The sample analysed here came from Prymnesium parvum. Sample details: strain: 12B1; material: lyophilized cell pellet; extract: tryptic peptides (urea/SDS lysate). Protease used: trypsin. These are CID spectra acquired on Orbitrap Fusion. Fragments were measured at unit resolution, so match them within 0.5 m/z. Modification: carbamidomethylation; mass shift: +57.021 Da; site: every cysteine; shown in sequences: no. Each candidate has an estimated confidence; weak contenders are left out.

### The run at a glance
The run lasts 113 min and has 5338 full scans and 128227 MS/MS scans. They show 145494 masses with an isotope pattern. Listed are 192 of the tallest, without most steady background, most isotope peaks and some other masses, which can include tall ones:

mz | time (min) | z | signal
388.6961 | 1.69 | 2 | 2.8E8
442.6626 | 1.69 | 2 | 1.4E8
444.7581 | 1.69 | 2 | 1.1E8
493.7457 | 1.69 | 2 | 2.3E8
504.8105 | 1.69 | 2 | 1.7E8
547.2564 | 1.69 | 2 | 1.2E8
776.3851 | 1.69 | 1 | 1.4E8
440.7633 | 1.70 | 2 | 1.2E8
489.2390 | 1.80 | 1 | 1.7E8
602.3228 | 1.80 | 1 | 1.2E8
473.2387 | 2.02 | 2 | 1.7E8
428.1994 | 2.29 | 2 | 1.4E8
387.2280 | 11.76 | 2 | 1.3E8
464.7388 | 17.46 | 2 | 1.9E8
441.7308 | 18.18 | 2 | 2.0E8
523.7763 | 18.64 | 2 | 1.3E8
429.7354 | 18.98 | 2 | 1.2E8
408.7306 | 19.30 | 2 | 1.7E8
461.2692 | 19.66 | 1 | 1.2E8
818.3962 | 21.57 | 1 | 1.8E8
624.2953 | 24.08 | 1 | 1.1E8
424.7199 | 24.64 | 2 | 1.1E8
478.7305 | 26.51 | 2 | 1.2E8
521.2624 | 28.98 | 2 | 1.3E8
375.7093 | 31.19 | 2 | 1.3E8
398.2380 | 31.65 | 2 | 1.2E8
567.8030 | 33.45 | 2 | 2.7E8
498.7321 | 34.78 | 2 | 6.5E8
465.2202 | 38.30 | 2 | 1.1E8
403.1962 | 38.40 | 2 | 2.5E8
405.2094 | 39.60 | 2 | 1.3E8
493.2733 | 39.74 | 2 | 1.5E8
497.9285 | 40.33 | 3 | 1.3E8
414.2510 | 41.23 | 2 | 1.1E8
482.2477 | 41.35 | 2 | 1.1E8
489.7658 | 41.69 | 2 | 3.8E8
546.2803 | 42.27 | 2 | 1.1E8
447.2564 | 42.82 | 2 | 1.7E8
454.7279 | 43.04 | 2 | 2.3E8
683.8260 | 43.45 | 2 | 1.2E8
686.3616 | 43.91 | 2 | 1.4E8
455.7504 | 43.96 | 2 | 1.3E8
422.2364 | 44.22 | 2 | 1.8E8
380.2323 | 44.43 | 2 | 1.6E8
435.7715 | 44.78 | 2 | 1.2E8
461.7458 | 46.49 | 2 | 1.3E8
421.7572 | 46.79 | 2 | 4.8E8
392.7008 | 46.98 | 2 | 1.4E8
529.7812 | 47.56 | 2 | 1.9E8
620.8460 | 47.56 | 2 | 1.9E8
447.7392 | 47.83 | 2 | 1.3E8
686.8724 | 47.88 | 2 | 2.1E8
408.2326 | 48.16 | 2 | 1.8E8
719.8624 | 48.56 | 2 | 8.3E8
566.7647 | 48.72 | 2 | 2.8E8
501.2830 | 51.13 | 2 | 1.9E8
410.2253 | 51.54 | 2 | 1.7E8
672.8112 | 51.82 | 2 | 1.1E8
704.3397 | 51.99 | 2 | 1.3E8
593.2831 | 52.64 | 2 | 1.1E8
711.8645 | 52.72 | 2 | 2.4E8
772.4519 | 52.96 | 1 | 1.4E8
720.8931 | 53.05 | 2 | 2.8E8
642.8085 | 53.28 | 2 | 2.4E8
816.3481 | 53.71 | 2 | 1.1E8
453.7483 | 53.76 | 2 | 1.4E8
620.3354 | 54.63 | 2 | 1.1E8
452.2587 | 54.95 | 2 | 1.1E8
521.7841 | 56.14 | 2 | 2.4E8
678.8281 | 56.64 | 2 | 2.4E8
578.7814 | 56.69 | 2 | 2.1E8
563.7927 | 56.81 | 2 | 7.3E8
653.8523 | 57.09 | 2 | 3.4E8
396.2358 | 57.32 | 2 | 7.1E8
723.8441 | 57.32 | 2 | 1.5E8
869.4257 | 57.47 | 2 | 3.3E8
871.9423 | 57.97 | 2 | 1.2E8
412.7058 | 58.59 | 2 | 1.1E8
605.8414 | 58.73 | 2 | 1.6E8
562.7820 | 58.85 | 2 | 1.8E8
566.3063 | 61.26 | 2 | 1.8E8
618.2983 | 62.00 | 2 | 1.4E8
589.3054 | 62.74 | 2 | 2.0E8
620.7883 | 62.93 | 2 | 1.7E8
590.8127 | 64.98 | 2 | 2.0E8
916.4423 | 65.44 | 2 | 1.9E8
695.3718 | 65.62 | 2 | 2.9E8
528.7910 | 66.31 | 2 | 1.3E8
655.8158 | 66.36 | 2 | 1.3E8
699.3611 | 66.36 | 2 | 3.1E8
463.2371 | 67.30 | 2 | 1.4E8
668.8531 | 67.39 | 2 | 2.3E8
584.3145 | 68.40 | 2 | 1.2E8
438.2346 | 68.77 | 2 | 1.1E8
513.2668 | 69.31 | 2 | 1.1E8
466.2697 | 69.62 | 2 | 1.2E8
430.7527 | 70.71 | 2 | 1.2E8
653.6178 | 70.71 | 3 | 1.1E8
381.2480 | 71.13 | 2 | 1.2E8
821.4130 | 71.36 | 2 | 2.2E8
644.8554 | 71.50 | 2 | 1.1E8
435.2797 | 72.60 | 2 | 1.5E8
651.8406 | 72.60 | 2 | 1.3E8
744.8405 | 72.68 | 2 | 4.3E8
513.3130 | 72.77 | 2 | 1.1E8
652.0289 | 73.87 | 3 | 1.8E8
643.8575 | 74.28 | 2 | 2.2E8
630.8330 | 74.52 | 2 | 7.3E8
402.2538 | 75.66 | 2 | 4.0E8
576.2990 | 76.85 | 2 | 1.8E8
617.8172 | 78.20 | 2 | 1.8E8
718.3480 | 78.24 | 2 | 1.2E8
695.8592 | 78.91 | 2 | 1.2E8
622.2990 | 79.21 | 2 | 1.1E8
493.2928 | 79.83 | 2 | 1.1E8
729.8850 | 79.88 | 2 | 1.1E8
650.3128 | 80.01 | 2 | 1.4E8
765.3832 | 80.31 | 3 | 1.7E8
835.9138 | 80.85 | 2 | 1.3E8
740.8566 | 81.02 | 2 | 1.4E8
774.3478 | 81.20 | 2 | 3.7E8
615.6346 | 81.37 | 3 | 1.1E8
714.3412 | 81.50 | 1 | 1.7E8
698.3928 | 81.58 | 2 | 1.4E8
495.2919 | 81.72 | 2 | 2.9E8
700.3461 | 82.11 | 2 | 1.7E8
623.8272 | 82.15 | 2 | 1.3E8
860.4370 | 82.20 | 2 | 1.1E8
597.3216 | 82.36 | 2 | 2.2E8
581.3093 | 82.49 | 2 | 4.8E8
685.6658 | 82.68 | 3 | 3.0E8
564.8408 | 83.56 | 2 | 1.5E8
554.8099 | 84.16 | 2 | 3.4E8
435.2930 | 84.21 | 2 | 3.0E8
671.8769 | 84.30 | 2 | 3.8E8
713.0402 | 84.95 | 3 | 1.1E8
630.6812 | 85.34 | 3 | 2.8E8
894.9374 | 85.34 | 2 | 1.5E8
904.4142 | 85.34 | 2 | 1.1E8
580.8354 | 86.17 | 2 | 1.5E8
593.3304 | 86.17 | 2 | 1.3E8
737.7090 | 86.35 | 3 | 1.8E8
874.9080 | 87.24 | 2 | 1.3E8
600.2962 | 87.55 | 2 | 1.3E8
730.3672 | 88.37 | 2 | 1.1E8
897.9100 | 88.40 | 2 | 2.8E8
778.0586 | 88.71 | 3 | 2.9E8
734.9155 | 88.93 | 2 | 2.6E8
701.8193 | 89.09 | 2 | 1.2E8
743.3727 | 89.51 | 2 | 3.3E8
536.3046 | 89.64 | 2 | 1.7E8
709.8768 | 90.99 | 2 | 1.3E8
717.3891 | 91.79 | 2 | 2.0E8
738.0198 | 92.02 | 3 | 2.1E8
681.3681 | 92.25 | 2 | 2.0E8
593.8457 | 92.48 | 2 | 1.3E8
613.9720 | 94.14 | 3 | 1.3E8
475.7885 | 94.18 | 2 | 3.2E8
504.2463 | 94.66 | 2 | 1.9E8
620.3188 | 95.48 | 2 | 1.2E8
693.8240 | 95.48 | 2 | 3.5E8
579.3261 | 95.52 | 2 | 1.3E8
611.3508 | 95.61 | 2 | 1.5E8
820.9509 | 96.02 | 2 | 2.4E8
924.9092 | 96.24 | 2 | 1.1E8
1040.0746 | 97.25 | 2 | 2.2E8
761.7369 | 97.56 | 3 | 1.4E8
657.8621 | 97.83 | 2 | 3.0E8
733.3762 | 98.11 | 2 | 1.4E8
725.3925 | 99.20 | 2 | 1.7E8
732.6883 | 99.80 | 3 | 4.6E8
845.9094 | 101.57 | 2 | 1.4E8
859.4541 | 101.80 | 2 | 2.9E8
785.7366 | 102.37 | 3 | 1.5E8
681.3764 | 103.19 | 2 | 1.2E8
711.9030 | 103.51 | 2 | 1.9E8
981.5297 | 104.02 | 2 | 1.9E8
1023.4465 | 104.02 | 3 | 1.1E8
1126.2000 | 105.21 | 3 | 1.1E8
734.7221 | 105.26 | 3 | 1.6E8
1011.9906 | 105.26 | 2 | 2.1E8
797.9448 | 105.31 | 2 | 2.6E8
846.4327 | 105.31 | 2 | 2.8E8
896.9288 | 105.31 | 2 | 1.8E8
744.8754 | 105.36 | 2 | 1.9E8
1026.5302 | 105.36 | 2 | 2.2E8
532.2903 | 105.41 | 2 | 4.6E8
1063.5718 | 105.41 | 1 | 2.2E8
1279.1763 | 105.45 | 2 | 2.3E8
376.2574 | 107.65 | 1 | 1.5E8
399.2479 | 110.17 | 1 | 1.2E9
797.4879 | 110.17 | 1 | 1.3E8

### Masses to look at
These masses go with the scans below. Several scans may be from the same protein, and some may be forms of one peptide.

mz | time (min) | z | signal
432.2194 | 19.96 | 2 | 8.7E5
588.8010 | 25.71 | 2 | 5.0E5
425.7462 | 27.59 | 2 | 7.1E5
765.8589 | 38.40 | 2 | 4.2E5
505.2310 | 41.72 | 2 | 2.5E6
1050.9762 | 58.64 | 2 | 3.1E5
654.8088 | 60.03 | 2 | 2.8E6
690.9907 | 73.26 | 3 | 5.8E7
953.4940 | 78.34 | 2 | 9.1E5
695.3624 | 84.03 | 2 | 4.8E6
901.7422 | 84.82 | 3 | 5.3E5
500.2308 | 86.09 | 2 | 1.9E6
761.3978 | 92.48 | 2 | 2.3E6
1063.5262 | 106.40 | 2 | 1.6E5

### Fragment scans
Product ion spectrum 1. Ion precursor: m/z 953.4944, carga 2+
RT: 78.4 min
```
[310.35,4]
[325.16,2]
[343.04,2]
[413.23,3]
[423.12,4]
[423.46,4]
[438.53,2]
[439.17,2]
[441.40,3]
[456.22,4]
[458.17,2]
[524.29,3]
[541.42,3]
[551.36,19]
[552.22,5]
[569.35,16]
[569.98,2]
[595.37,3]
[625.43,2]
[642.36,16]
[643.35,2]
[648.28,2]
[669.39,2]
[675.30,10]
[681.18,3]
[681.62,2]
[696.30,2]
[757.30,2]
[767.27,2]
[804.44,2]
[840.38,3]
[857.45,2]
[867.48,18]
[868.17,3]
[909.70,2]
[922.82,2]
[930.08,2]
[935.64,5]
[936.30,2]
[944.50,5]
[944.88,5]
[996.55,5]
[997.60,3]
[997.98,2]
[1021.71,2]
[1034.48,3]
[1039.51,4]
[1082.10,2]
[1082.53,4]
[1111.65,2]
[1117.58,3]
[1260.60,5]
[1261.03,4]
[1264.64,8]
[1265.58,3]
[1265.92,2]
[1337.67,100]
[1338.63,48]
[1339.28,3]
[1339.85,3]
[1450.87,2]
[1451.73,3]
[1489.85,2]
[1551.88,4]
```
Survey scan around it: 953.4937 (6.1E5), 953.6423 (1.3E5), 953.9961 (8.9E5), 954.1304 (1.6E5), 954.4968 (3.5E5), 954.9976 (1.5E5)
Matched peaks: 642.36: y5, 867.48: y7 +PQ, 996.55: y8 +E, 1337.67: y11 +PED, 669.39: y11++, 1450.87: y12 +L, 1551.88: y13 +T, 840.38: y14++ +Q, 456.22: b4, 569.35: b5 +L, 1039.51: b9, 1264.64: b11 +PQ, 1489.85: b13 +PQ, 551.36: b5-H2O, 541.42: a5, 944.50: parent-H2O++, 552.22: b5-H2O isotope, 643.35: y5 isotope, 997.60: y8 isotope, 1265.58: b11 isotope, 1338.63: y11 isotope
Possible identities: {"LLQTLPEDEPQPQLER": "99%"}

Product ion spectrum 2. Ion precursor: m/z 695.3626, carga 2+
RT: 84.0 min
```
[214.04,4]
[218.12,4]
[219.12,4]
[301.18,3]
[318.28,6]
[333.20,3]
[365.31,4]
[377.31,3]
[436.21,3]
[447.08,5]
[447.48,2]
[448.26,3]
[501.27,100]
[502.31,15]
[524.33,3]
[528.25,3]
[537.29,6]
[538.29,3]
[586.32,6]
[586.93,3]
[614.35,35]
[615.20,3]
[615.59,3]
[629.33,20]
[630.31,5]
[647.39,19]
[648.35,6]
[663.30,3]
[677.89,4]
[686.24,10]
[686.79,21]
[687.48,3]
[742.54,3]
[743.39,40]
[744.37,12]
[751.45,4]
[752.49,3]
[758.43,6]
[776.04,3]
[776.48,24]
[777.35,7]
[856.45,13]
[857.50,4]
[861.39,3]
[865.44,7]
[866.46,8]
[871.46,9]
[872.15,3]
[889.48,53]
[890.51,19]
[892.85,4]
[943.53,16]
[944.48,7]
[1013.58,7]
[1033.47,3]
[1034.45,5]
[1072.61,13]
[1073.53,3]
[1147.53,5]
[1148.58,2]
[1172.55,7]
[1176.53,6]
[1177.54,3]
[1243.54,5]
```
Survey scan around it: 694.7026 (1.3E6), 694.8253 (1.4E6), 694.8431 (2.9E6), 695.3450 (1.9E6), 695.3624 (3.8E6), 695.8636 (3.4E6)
Matched peaks: 218.12: y2 +AK, 333.20: y3 +D, 501.27: y5 +PA, 614.35: y6 +I, 743.39: y7 +E, 856.45: y8 +L, 943.53: y9 +S, 1072.61: y10 +E, 586.32: y11++ +V, 219.12: b2 +AF, 318.28: b3 +V, 647.39: b6 +ESL, 776.48: b7 +E, 889.48: b8 +I, 1172.55: b11 +PAD, 1243.54: b12 +A, 629.33: b6-H2O, 758.43: b7-H2O, 871.46: b8-H2O, 686.24: parent-H2O++, 502.31: y5 isotope, 615.20: y6 isotope, 630.31: b6-H2O isotope, 648.35: b6 isotope, 744.37: y7 isotope, 777.35: b7 isotope, 857.50: y8 isotope, 890.51: b8 isotope, 944.48: y9 isotope, 1073.53: y10 isotope
Possible identities: {"AFVESLEIPADAK": "99%"}

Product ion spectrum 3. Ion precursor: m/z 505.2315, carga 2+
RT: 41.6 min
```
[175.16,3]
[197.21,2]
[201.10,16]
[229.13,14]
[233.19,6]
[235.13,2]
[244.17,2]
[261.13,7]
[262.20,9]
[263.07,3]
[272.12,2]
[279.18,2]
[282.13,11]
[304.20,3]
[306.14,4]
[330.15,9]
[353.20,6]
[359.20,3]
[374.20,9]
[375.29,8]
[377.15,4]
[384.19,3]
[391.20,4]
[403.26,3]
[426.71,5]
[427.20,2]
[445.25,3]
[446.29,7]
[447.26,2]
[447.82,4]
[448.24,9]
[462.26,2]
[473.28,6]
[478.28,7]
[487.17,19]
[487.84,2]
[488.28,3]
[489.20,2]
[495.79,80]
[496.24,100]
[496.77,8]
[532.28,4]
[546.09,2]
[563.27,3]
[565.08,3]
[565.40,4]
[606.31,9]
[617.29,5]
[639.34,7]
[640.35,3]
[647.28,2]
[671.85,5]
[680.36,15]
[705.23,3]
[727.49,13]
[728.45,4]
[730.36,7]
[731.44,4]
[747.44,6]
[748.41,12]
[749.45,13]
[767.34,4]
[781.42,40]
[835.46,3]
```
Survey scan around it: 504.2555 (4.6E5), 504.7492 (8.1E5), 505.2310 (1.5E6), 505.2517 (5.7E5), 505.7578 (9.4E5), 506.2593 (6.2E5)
Matched peaks: 175.16: y1 +R, 306.14: y2 +M, 377.15: y3 +A, 478.28: y4 +T, 565.40: y5 +S, 680.36: y6 +D, 781.42: y7 +T, 229.13: b2 +DL, 330.15: b3 +T, 445.25: b4 +D, 532.28: b5 +S, 835.46: b8 +TAM, 359.20: y3-H2O, 427.20: b4-H2O, 201.10: a2, 496.24: parent-H2O++
Possible identities: {"DLTDSTAMR": "99%"}

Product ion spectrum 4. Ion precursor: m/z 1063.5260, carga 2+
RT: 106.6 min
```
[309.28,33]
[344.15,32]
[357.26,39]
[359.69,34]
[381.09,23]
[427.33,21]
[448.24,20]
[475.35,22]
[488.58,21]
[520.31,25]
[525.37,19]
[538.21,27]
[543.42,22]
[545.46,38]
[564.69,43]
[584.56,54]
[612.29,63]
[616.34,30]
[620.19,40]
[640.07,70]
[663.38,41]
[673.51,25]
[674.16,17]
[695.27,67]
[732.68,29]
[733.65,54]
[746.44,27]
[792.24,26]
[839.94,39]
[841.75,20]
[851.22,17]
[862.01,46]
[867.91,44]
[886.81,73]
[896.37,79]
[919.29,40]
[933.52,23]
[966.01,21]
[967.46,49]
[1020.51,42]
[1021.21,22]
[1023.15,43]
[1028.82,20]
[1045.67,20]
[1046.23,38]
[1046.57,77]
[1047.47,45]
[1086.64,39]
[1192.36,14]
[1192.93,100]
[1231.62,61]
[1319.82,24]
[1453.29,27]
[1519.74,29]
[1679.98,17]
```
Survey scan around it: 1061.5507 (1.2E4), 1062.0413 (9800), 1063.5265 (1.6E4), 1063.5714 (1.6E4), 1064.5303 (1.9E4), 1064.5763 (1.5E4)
Matched peaks: -
Possible identities: unidentified

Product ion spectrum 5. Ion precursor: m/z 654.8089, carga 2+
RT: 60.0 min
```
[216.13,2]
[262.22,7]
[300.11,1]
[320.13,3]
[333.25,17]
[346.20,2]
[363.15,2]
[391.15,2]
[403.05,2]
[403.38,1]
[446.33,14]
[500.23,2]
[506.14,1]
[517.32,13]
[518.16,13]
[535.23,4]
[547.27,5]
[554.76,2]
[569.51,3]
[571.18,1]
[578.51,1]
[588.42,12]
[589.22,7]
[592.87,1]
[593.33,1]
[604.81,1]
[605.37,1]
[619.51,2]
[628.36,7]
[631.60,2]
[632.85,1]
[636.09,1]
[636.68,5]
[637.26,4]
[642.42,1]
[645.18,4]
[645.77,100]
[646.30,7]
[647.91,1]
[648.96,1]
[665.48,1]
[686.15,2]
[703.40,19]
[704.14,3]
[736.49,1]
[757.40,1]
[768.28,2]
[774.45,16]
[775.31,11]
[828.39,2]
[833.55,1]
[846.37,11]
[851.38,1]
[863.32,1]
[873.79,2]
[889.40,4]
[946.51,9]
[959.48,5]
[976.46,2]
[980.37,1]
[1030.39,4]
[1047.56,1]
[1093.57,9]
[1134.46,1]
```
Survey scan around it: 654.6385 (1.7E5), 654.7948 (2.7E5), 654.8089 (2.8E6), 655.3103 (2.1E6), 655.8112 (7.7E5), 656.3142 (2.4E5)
Matched peaks: 262.22: y2 +SR, 333.25: y3 +A, 446.33: y4 +L, 517.32: y5 +A, 588.42: y6 +A, 703.40: y7 +D, 774.45: y8 +A, 889.40: y9 +D, 946.51: y10 +G, 1093.57: y11 +F, 547.27: y11++, 216.13: b2 +QS, 535.23: b5 +FGD, 976.46: b10, 518.16: b5-NH3, 846.37: b9-NH3, 959.48: b10-NH3, 1030.39: b11-NH3, 645.77: parent-H2O++
Possible identities: {"QSFGDADAALASR": "99%"}

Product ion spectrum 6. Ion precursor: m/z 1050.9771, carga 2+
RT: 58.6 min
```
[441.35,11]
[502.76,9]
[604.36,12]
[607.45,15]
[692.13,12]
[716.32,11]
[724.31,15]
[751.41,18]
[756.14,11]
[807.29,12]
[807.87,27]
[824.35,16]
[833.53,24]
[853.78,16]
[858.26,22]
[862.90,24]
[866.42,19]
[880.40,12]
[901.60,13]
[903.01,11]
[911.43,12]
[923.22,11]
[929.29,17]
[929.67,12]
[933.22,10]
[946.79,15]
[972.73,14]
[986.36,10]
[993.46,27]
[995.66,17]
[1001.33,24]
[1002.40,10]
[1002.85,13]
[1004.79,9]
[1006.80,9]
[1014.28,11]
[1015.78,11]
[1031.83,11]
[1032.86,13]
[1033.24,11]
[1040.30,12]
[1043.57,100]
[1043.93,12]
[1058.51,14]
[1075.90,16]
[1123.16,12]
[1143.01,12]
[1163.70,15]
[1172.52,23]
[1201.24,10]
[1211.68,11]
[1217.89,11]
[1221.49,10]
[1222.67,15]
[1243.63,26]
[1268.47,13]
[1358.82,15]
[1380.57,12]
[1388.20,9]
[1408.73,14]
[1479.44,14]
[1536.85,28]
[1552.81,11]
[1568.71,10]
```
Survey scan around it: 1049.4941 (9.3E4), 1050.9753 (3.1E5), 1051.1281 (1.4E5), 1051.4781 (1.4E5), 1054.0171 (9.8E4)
Matched peaks: 604.36: y5, 833.53: y7 +TQ, 1043.57: y9 +PL, 1172.52: y10 +E, 1243.63: y11 +A, 1358.82: y12 +D, 1015.78: y19++, 858.26: b9, 929.29: b10 +A, 1058.51: b11 +E, 1268.47: b13 +PL, 1568.71: b16 +TQA, 911.43: b10-H2O
Possible identities: {"AAAAAEEEDAEPLTQAEQEK": "90%"}

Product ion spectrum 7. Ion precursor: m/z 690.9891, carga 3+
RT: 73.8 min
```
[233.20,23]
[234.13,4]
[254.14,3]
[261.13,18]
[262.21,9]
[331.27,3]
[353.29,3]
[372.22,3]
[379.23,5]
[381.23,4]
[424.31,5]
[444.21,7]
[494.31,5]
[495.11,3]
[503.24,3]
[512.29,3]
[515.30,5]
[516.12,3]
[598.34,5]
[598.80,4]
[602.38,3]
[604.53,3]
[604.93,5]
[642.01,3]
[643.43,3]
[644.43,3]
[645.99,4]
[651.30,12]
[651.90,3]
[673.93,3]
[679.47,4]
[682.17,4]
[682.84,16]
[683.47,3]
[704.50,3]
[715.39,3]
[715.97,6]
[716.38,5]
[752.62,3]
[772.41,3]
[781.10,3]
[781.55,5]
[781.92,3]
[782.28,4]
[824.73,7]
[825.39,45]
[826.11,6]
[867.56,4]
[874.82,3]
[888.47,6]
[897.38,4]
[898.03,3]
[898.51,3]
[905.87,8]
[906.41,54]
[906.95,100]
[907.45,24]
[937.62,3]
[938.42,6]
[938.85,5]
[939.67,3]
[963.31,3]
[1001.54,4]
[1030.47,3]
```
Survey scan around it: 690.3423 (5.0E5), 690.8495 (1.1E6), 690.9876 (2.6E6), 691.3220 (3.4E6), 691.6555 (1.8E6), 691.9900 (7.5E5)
Matched peaks: -
Possible identities: none found

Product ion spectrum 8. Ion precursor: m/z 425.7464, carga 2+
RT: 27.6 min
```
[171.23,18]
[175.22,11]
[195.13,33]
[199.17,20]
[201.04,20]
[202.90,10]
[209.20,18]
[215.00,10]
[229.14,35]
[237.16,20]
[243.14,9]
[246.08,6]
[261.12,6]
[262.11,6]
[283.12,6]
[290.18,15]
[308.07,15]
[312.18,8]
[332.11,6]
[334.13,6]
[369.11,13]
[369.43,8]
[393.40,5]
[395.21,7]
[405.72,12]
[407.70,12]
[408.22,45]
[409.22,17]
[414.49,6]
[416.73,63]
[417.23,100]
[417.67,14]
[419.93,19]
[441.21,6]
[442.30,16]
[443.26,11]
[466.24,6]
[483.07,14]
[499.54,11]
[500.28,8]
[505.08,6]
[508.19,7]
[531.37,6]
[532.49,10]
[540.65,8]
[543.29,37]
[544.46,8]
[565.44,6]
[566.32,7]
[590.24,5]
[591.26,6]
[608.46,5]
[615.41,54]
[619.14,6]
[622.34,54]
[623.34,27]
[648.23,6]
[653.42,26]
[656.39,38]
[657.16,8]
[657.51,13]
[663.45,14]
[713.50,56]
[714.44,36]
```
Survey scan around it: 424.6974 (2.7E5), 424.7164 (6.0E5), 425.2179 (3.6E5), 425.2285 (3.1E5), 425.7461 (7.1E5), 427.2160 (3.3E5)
Matched peaks: 175.22: y1 +R, 442.30: y4 +PLG, 543.29: y5 +T, 656.39: y6 +L, 713.50: y7 +G, 195.13: b2 +HG, 308.07: b3 +L, 290.18: b3-H2O, 417.23: parent-H2O++, 544.46: y5 isotope
Possible identities: {"HGLTPLGR": "99%"}

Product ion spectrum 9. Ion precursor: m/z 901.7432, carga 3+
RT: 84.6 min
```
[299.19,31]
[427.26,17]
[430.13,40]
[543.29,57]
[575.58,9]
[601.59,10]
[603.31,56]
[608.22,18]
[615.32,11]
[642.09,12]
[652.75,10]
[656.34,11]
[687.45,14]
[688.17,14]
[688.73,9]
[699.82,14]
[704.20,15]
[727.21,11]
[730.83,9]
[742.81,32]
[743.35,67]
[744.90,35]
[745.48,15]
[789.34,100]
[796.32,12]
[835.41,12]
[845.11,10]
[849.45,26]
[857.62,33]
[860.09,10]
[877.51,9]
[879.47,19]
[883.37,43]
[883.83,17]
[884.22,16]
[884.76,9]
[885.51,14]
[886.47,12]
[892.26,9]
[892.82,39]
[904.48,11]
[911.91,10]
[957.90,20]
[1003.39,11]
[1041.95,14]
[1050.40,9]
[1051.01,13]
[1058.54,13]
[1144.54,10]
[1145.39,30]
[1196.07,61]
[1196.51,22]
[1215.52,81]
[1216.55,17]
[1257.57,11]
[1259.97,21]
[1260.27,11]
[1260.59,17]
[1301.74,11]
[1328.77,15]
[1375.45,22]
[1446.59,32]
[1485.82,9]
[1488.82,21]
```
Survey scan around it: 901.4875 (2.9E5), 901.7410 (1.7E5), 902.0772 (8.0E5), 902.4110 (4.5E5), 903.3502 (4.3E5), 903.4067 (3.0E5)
Matched peaks: 603.31: y5, 789.34: y6 +W, 904.48: y7 +D, 1003.39: y8 +V, 1215.52: y10 +PD, 608.22: y10++, 1375.45: y11 +C, 1446.59: y12 +A, 892.82: y15++ +HTV, 1145.39: y20++, 1196.07: y21++ +T, 1259.97: y23++ +GA, 849.45: b9, 1257.57: b13, 1328.77: b14 +A, 1488.82: b15 +C, 744.90: b15++, 957.90: b19++, 1051.01: b20++ +W, 883.37: y15-H2O++, 1041.95: b20-H2O++, 1216.55: y10 isotope
Possible identities: {"IAGATGSYQAHTVACPDVDWPEMAR": "99%"}

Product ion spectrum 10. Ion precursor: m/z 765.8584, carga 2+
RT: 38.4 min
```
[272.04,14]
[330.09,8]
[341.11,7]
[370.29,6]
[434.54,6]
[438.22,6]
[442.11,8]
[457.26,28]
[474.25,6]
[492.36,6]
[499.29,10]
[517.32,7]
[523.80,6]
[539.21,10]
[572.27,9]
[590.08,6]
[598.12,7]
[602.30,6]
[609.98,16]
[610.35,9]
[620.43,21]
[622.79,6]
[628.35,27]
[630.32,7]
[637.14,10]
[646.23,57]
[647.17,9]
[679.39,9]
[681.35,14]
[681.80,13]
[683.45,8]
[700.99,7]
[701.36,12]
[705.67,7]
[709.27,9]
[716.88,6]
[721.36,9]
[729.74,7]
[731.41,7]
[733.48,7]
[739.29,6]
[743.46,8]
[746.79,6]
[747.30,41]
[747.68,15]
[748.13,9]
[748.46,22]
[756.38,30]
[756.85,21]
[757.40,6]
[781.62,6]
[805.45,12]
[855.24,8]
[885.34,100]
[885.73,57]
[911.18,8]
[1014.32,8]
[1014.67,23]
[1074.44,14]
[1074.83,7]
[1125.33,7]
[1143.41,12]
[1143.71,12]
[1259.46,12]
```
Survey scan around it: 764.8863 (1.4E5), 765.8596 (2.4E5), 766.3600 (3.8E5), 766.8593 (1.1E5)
Matched peaks: 272.04: y2 +PR, 457.26: y4 +GQ, 620.43: y5 +Y, 885.34: y8 +PPA, 1014.67: y9 +E, 1143.41: y10 +E, 572.27: y10++, 517.32: b6, 646.23: b7 +E, 743.46: b8 +P, 1074.44: b11 +PAY, 1259.46: b13 +GQ, 602.30: y5-H2O, 370.29: b5-H2O, 499.29: b6-H2O, 628.35: b7-H2O, 756.85: parent-H2O++, 647.17: b7 isotope
Possible identities: {"SASAAEEPPAYGQPR": "99%"}

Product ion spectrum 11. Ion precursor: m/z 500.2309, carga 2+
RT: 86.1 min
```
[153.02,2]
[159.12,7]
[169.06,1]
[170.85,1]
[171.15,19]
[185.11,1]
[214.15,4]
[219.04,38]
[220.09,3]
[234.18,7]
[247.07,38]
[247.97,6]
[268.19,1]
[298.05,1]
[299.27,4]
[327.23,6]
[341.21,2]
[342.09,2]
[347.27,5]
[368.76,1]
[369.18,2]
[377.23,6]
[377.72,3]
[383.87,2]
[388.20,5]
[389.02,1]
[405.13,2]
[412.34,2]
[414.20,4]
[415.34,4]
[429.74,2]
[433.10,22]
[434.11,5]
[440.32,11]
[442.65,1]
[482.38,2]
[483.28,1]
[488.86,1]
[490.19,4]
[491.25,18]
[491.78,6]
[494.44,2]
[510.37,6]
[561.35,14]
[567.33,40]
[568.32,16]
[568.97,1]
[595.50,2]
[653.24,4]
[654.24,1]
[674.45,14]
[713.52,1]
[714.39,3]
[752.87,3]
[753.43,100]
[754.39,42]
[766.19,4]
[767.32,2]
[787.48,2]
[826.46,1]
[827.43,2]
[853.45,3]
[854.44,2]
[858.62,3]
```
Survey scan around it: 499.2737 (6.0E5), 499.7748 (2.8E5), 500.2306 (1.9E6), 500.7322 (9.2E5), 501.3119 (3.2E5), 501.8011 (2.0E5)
Matched peaks: 234.18: y2 +SK, 347.27: y3 +I, 510.37: y4 +Y, 567.33: y5 +G, 753.43: y6 +W, 377.23: y6++, 247.07: b2 +DM, 433.10: b3 +W, 490.19: b4 +G, 653.24: b5 +Y, 853.45: b7 +IS, 219.04: a2, 491.25: parent-H2O++, 159.12: immonium W, 434.11: b3 isotope, 568.32: y5 isotope, 654.24: b5 isotope, 754.39: y6 isotope, 854.44: b7 isotope
Possible identities: {"DMWGYISK": "99%"}

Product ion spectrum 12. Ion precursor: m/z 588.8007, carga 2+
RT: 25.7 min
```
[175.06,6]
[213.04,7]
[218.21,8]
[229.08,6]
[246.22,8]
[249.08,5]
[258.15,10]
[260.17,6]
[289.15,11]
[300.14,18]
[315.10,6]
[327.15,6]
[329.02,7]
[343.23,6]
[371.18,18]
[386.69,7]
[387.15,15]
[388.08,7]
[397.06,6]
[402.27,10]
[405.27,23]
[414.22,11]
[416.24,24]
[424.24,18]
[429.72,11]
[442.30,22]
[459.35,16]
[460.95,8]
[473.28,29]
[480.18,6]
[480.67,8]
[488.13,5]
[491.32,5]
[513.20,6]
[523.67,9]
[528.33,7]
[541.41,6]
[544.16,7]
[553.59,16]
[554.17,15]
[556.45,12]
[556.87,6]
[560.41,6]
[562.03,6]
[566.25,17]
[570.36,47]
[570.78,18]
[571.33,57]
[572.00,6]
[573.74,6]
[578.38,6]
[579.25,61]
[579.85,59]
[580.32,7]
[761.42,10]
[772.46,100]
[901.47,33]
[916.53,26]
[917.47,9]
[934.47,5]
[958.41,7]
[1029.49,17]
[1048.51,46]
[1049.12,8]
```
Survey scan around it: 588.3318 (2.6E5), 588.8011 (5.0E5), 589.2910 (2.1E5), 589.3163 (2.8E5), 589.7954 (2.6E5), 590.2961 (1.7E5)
Matched peaks: 175.06: y1 +R, 246.22: y2 +A, 416.24: y4 +AV, 772.46: y8, 386.69: y8++, 901.47: y9 +E, 1048.51: y10 +F, 405.27: b3 +KFE, 761.42: b7, 229.08: y2-NH3, 327.15: y3-H2O, 442.30: y9-H2O++, 258.15: b2-H2O, 387.15: b3-H2O, 571.33: b5-H2O or y6-NH3, 579.85: parent-H2O++
Possible identities: {"KFEPSGDAVAR": "90%"}

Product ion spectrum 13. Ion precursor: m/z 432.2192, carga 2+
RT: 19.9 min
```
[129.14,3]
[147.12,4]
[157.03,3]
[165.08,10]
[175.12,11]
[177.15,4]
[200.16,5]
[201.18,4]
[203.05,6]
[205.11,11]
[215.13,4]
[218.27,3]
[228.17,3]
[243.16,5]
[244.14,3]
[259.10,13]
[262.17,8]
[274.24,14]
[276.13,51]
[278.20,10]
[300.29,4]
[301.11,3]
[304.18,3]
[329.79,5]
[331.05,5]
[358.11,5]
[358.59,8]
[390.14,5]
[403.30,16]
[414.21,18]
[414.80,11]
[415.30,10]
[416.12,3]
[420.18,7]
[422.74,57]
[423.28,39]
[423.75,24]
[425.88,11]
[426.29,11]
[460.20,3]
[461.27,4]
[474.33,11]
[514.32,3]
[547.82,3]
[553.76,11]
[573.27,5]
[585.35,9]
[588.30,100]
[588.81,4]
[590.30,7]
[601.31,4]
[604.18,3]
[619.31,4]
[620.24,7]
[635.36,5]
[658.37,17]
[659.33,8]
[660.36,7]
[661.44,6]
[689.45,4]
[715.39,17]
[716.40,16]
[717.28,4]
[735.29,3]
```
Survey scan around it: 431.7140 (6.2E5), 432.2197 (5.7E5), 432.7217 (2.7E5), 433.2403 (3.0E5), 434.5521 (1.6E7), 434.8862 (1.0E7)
Matched peaks: 175.12: y1 +R, 274.24: y2 +V, 403.30: y3 +E, 474.33: y4 +A, 588.30: y5 +N, 716.40: y6 +Q, 276.13: b2 +FQ, 390.14: b3 +N, 461.27: b4 +A, 590.30: b5 +E, 689.45: b6 +V, 259.10: b2-NH3, 573.27: b5-NH3, 422.74: parent-H2O++, 717.28: y6 isotope
Possible identities: {"FQNAEVR": "99%"}

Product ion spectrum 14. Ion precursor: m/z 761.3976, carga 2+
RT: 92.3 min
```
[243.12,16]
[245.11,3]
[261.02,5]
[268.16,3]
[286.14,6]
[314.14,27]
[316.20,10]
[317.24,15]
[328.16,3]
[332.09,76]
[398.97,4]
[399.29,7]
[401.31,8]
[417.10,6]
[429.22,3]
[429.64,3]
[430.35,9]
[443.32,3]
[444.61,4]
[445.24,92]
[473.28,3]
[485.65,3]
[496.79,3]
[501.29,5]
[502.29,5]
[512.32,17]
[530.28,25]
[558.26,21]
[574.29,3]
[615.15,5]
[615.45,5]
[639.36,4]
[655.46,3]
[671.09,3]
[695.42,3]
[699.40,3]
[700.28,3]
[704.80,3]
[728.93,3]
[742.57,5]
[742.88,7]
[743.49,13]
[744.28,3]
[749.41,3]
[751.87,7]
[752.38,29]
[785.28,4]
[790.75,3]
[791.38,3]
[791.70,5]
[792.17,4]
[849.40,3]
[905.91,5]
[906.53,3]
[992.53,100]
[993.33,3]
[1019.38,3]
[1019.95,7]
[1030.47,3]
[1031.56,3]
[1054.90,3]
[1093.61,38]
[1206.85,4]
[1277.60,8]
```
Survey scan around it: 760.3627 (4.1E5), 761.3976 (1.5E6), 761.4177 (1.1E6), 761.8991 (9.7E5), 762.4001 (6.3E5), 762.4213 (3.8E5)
Matched peaks: 574.29: y6, 992.53: y10, 496.79: y10++, 1093.61: y11 +T, 1277.60: y13 +AL, 639.36: y13++, 245.11: b2 +LM, 316.20: b3 +A, 429.22: b4 +L, 530.28: b5 +T, 443.32: y5-H2O, 512.32: b5-H2O, 401.31: a4, 502.29: a5, 752.38: parent-H2O++, 993.33: y10 isotope
Possible identities: {"LMALTPASYIGDAAK": "99%"}

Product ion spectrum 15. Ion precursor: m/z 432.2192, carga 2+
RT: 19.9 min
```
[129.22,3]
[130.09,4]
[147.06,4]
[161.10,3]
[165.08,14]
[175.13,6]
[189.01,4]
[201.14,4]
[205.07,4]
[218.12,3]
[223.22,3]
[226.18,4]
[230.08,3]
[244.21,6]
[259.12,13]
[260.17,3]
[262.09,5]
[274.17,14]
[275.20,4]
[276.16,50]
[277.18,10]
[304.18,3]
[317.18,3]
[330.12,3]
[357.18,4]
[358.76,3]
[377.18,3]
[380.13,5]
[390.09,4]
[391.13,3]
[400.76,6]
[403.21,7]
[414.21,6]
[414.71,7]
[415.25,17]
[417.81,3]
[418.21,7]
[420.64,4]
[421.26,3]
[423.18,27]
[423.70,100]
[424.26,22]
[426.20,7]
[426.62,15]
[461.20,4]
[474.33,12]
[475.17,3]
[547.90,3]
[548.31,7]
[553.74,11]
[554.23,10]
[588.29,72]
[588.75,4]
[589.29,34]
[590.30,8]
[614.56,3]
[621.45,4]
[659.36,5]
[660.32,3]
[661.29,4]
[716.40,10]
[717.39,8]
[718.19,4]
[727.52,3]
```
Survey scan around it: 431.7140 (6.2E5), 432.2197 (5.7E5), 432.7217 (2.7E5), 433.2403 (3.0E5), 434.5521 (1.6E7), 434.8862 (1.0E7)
Same precursor as scan 13 and at about the same time. Recurring here: scan 13's b4, b5, y1, y2, y3, y4, y5 and y6.
Matched peaks: 175.13: y1 +R, 274.17: y2 +V, 403.21: y3 +E, 474.33: y4 +A, 588.29: y5 +N, 716.40: y6 +Q, 276.16: b2 +FQ, 390.09: b3 +N, 461.20: b4 +A, 590.30: b5 +E, 259.12: b2-NH3, 423.70: parent-H2O++, 475.17: y4 isotope
Possible identities: {"FQNAEVR": "99%"}

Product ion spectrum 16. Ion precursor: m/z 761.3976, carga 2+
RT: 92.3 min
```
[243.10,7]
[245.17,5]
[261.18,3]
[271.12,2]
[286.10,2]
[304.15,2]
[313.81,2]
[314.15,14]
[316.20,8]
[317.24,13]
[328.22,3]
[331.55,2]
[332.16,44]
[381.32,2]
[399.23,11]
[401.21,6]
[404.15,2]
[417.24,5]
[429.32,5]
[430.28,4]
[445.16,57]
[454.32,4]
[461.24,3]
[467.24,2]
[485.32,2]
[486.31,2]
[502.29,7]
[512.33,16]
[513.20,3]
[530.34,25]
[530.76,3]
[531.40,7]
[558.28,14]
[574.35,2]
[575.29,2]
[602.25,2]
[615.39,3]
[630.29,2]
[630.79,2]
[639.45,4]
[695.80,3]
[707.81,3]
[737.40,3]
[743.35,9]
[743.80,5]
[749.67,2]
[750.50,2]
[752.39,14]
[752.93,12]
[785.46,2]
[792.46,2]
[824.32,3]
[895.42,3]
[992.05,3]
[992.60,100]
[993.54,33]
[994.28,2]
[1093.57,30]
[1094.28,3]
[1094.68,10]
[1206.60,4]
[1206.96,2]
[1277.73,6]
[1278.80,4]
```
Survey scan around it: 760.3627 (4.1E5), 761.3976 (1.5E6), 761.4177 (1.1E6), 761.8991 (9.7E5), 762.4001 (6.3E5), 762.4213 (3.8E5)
The same precursor as scan 14 and at about the same time. Shared peaks include scan 14's b3, b4, b5, y6, y10, y11, y13 and y13++.
Matched peaks: 461.24: y5, 574.35: y6 +I, 737.40: y7 +Y, 824.32: y8 +S, 895.42: y9 +A, 992.60: y10 +P, 1093.57: y11 +T, 1206.60: y12 +L, 1277.73: y13 +A, 639.45: y13++, 245.17: b2 +LM, 316.20: b3 +A, 429.32: b4 +L, 530.34: b5 +T, 785.46: b8 +PAS, 512.33: b5-H2O, 401.21: a4, 502.29: a5, 752.39: parent-H2O++, 513.20: b5-H2O isotope, 993.54: y10 isotope, 1278.80: y13 isotope
Possible identities: {"LMALTPASYIGDAAK": "99%"}

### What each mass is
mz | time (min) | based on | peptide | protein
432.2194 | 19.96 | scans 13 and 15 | FQNAEVR | Phosphoglycerate mutase (A0AB34J811)
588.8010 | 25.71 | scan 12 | KFEPSGDAVAR | Uncharacterized protein (A0AB34J3F5)
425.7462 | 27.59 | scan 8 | HGLTPLGR | Phosphoglycerate mutase (A0AB34J811)
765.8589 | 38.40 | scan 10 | SASAAEEPPAYGQPR | Uncharacterized protein (A0AB34JS19)
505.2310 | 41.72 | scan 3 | DLTDSTAMR | Adenylosuccinate lyase (A0AB34IXG3)
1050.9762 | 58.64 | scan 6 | AAAAAEEEDAEPLTQAEQEK | Uncharacterized protein (A0AB34J3F5)
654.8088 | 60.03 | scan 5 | QSFGDADAALASR | Adenylosuccinate lyase (A0AB34IXG3)
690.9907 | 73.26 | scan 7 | no label | -
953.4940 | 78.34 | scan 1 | LLQTLPEDEPQPQLER | Uncharacterized protein (A0AB34JS19)
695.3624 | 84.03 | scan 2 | AFVESLEIPADAK | Adenylosuccinate lyase (A0AB34IXG3)
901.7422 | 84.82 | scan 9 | IAGATGSYQAHTVACPDVDWPEMAR | Adenylosuccinate lyase (A0AB34IXG3)
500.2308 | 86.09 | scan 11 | DMWGYISK | Adenylosuccinate lyase (A0AB34IXG3)
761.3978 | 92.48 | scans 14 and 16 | LMALTPASYIGDAAK | Adenylosuccinate lyase (A0AB34IXG3)
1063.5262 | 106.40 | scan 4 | no label | -

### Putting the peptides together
- Scans 1 and 10: 2 peptides of Uncharacterized protein (AB1Y20_019270, A0AB34JS19). These scans cover residues 251-266 and 275-289 of its 535 residues.
- Scans 2, 3, 5, 9, 11, 14 and 16: 6 peptides of Adenylosuccinate lyase (AB1Y20_004926, A0AB34IXG3). These scans cover residues 104-116, 210-234, 277-284, 339-347, 424-436 and 439-453 of its 458 residues.
- Scans 6 and 12: 2 peptides of Uncharacterized protein (AB1Y20_006181, A0AB34J3F5). These scans cover residues 48-58 and 112-131 of its 158 residues.
- Scans 8, 13 and 15: 2 peptides of Phosphoglycerate mutase (AB1Y20_003844, A0AB34J811). These scans cover residues 79-86 and 259-265 of its 283 residues.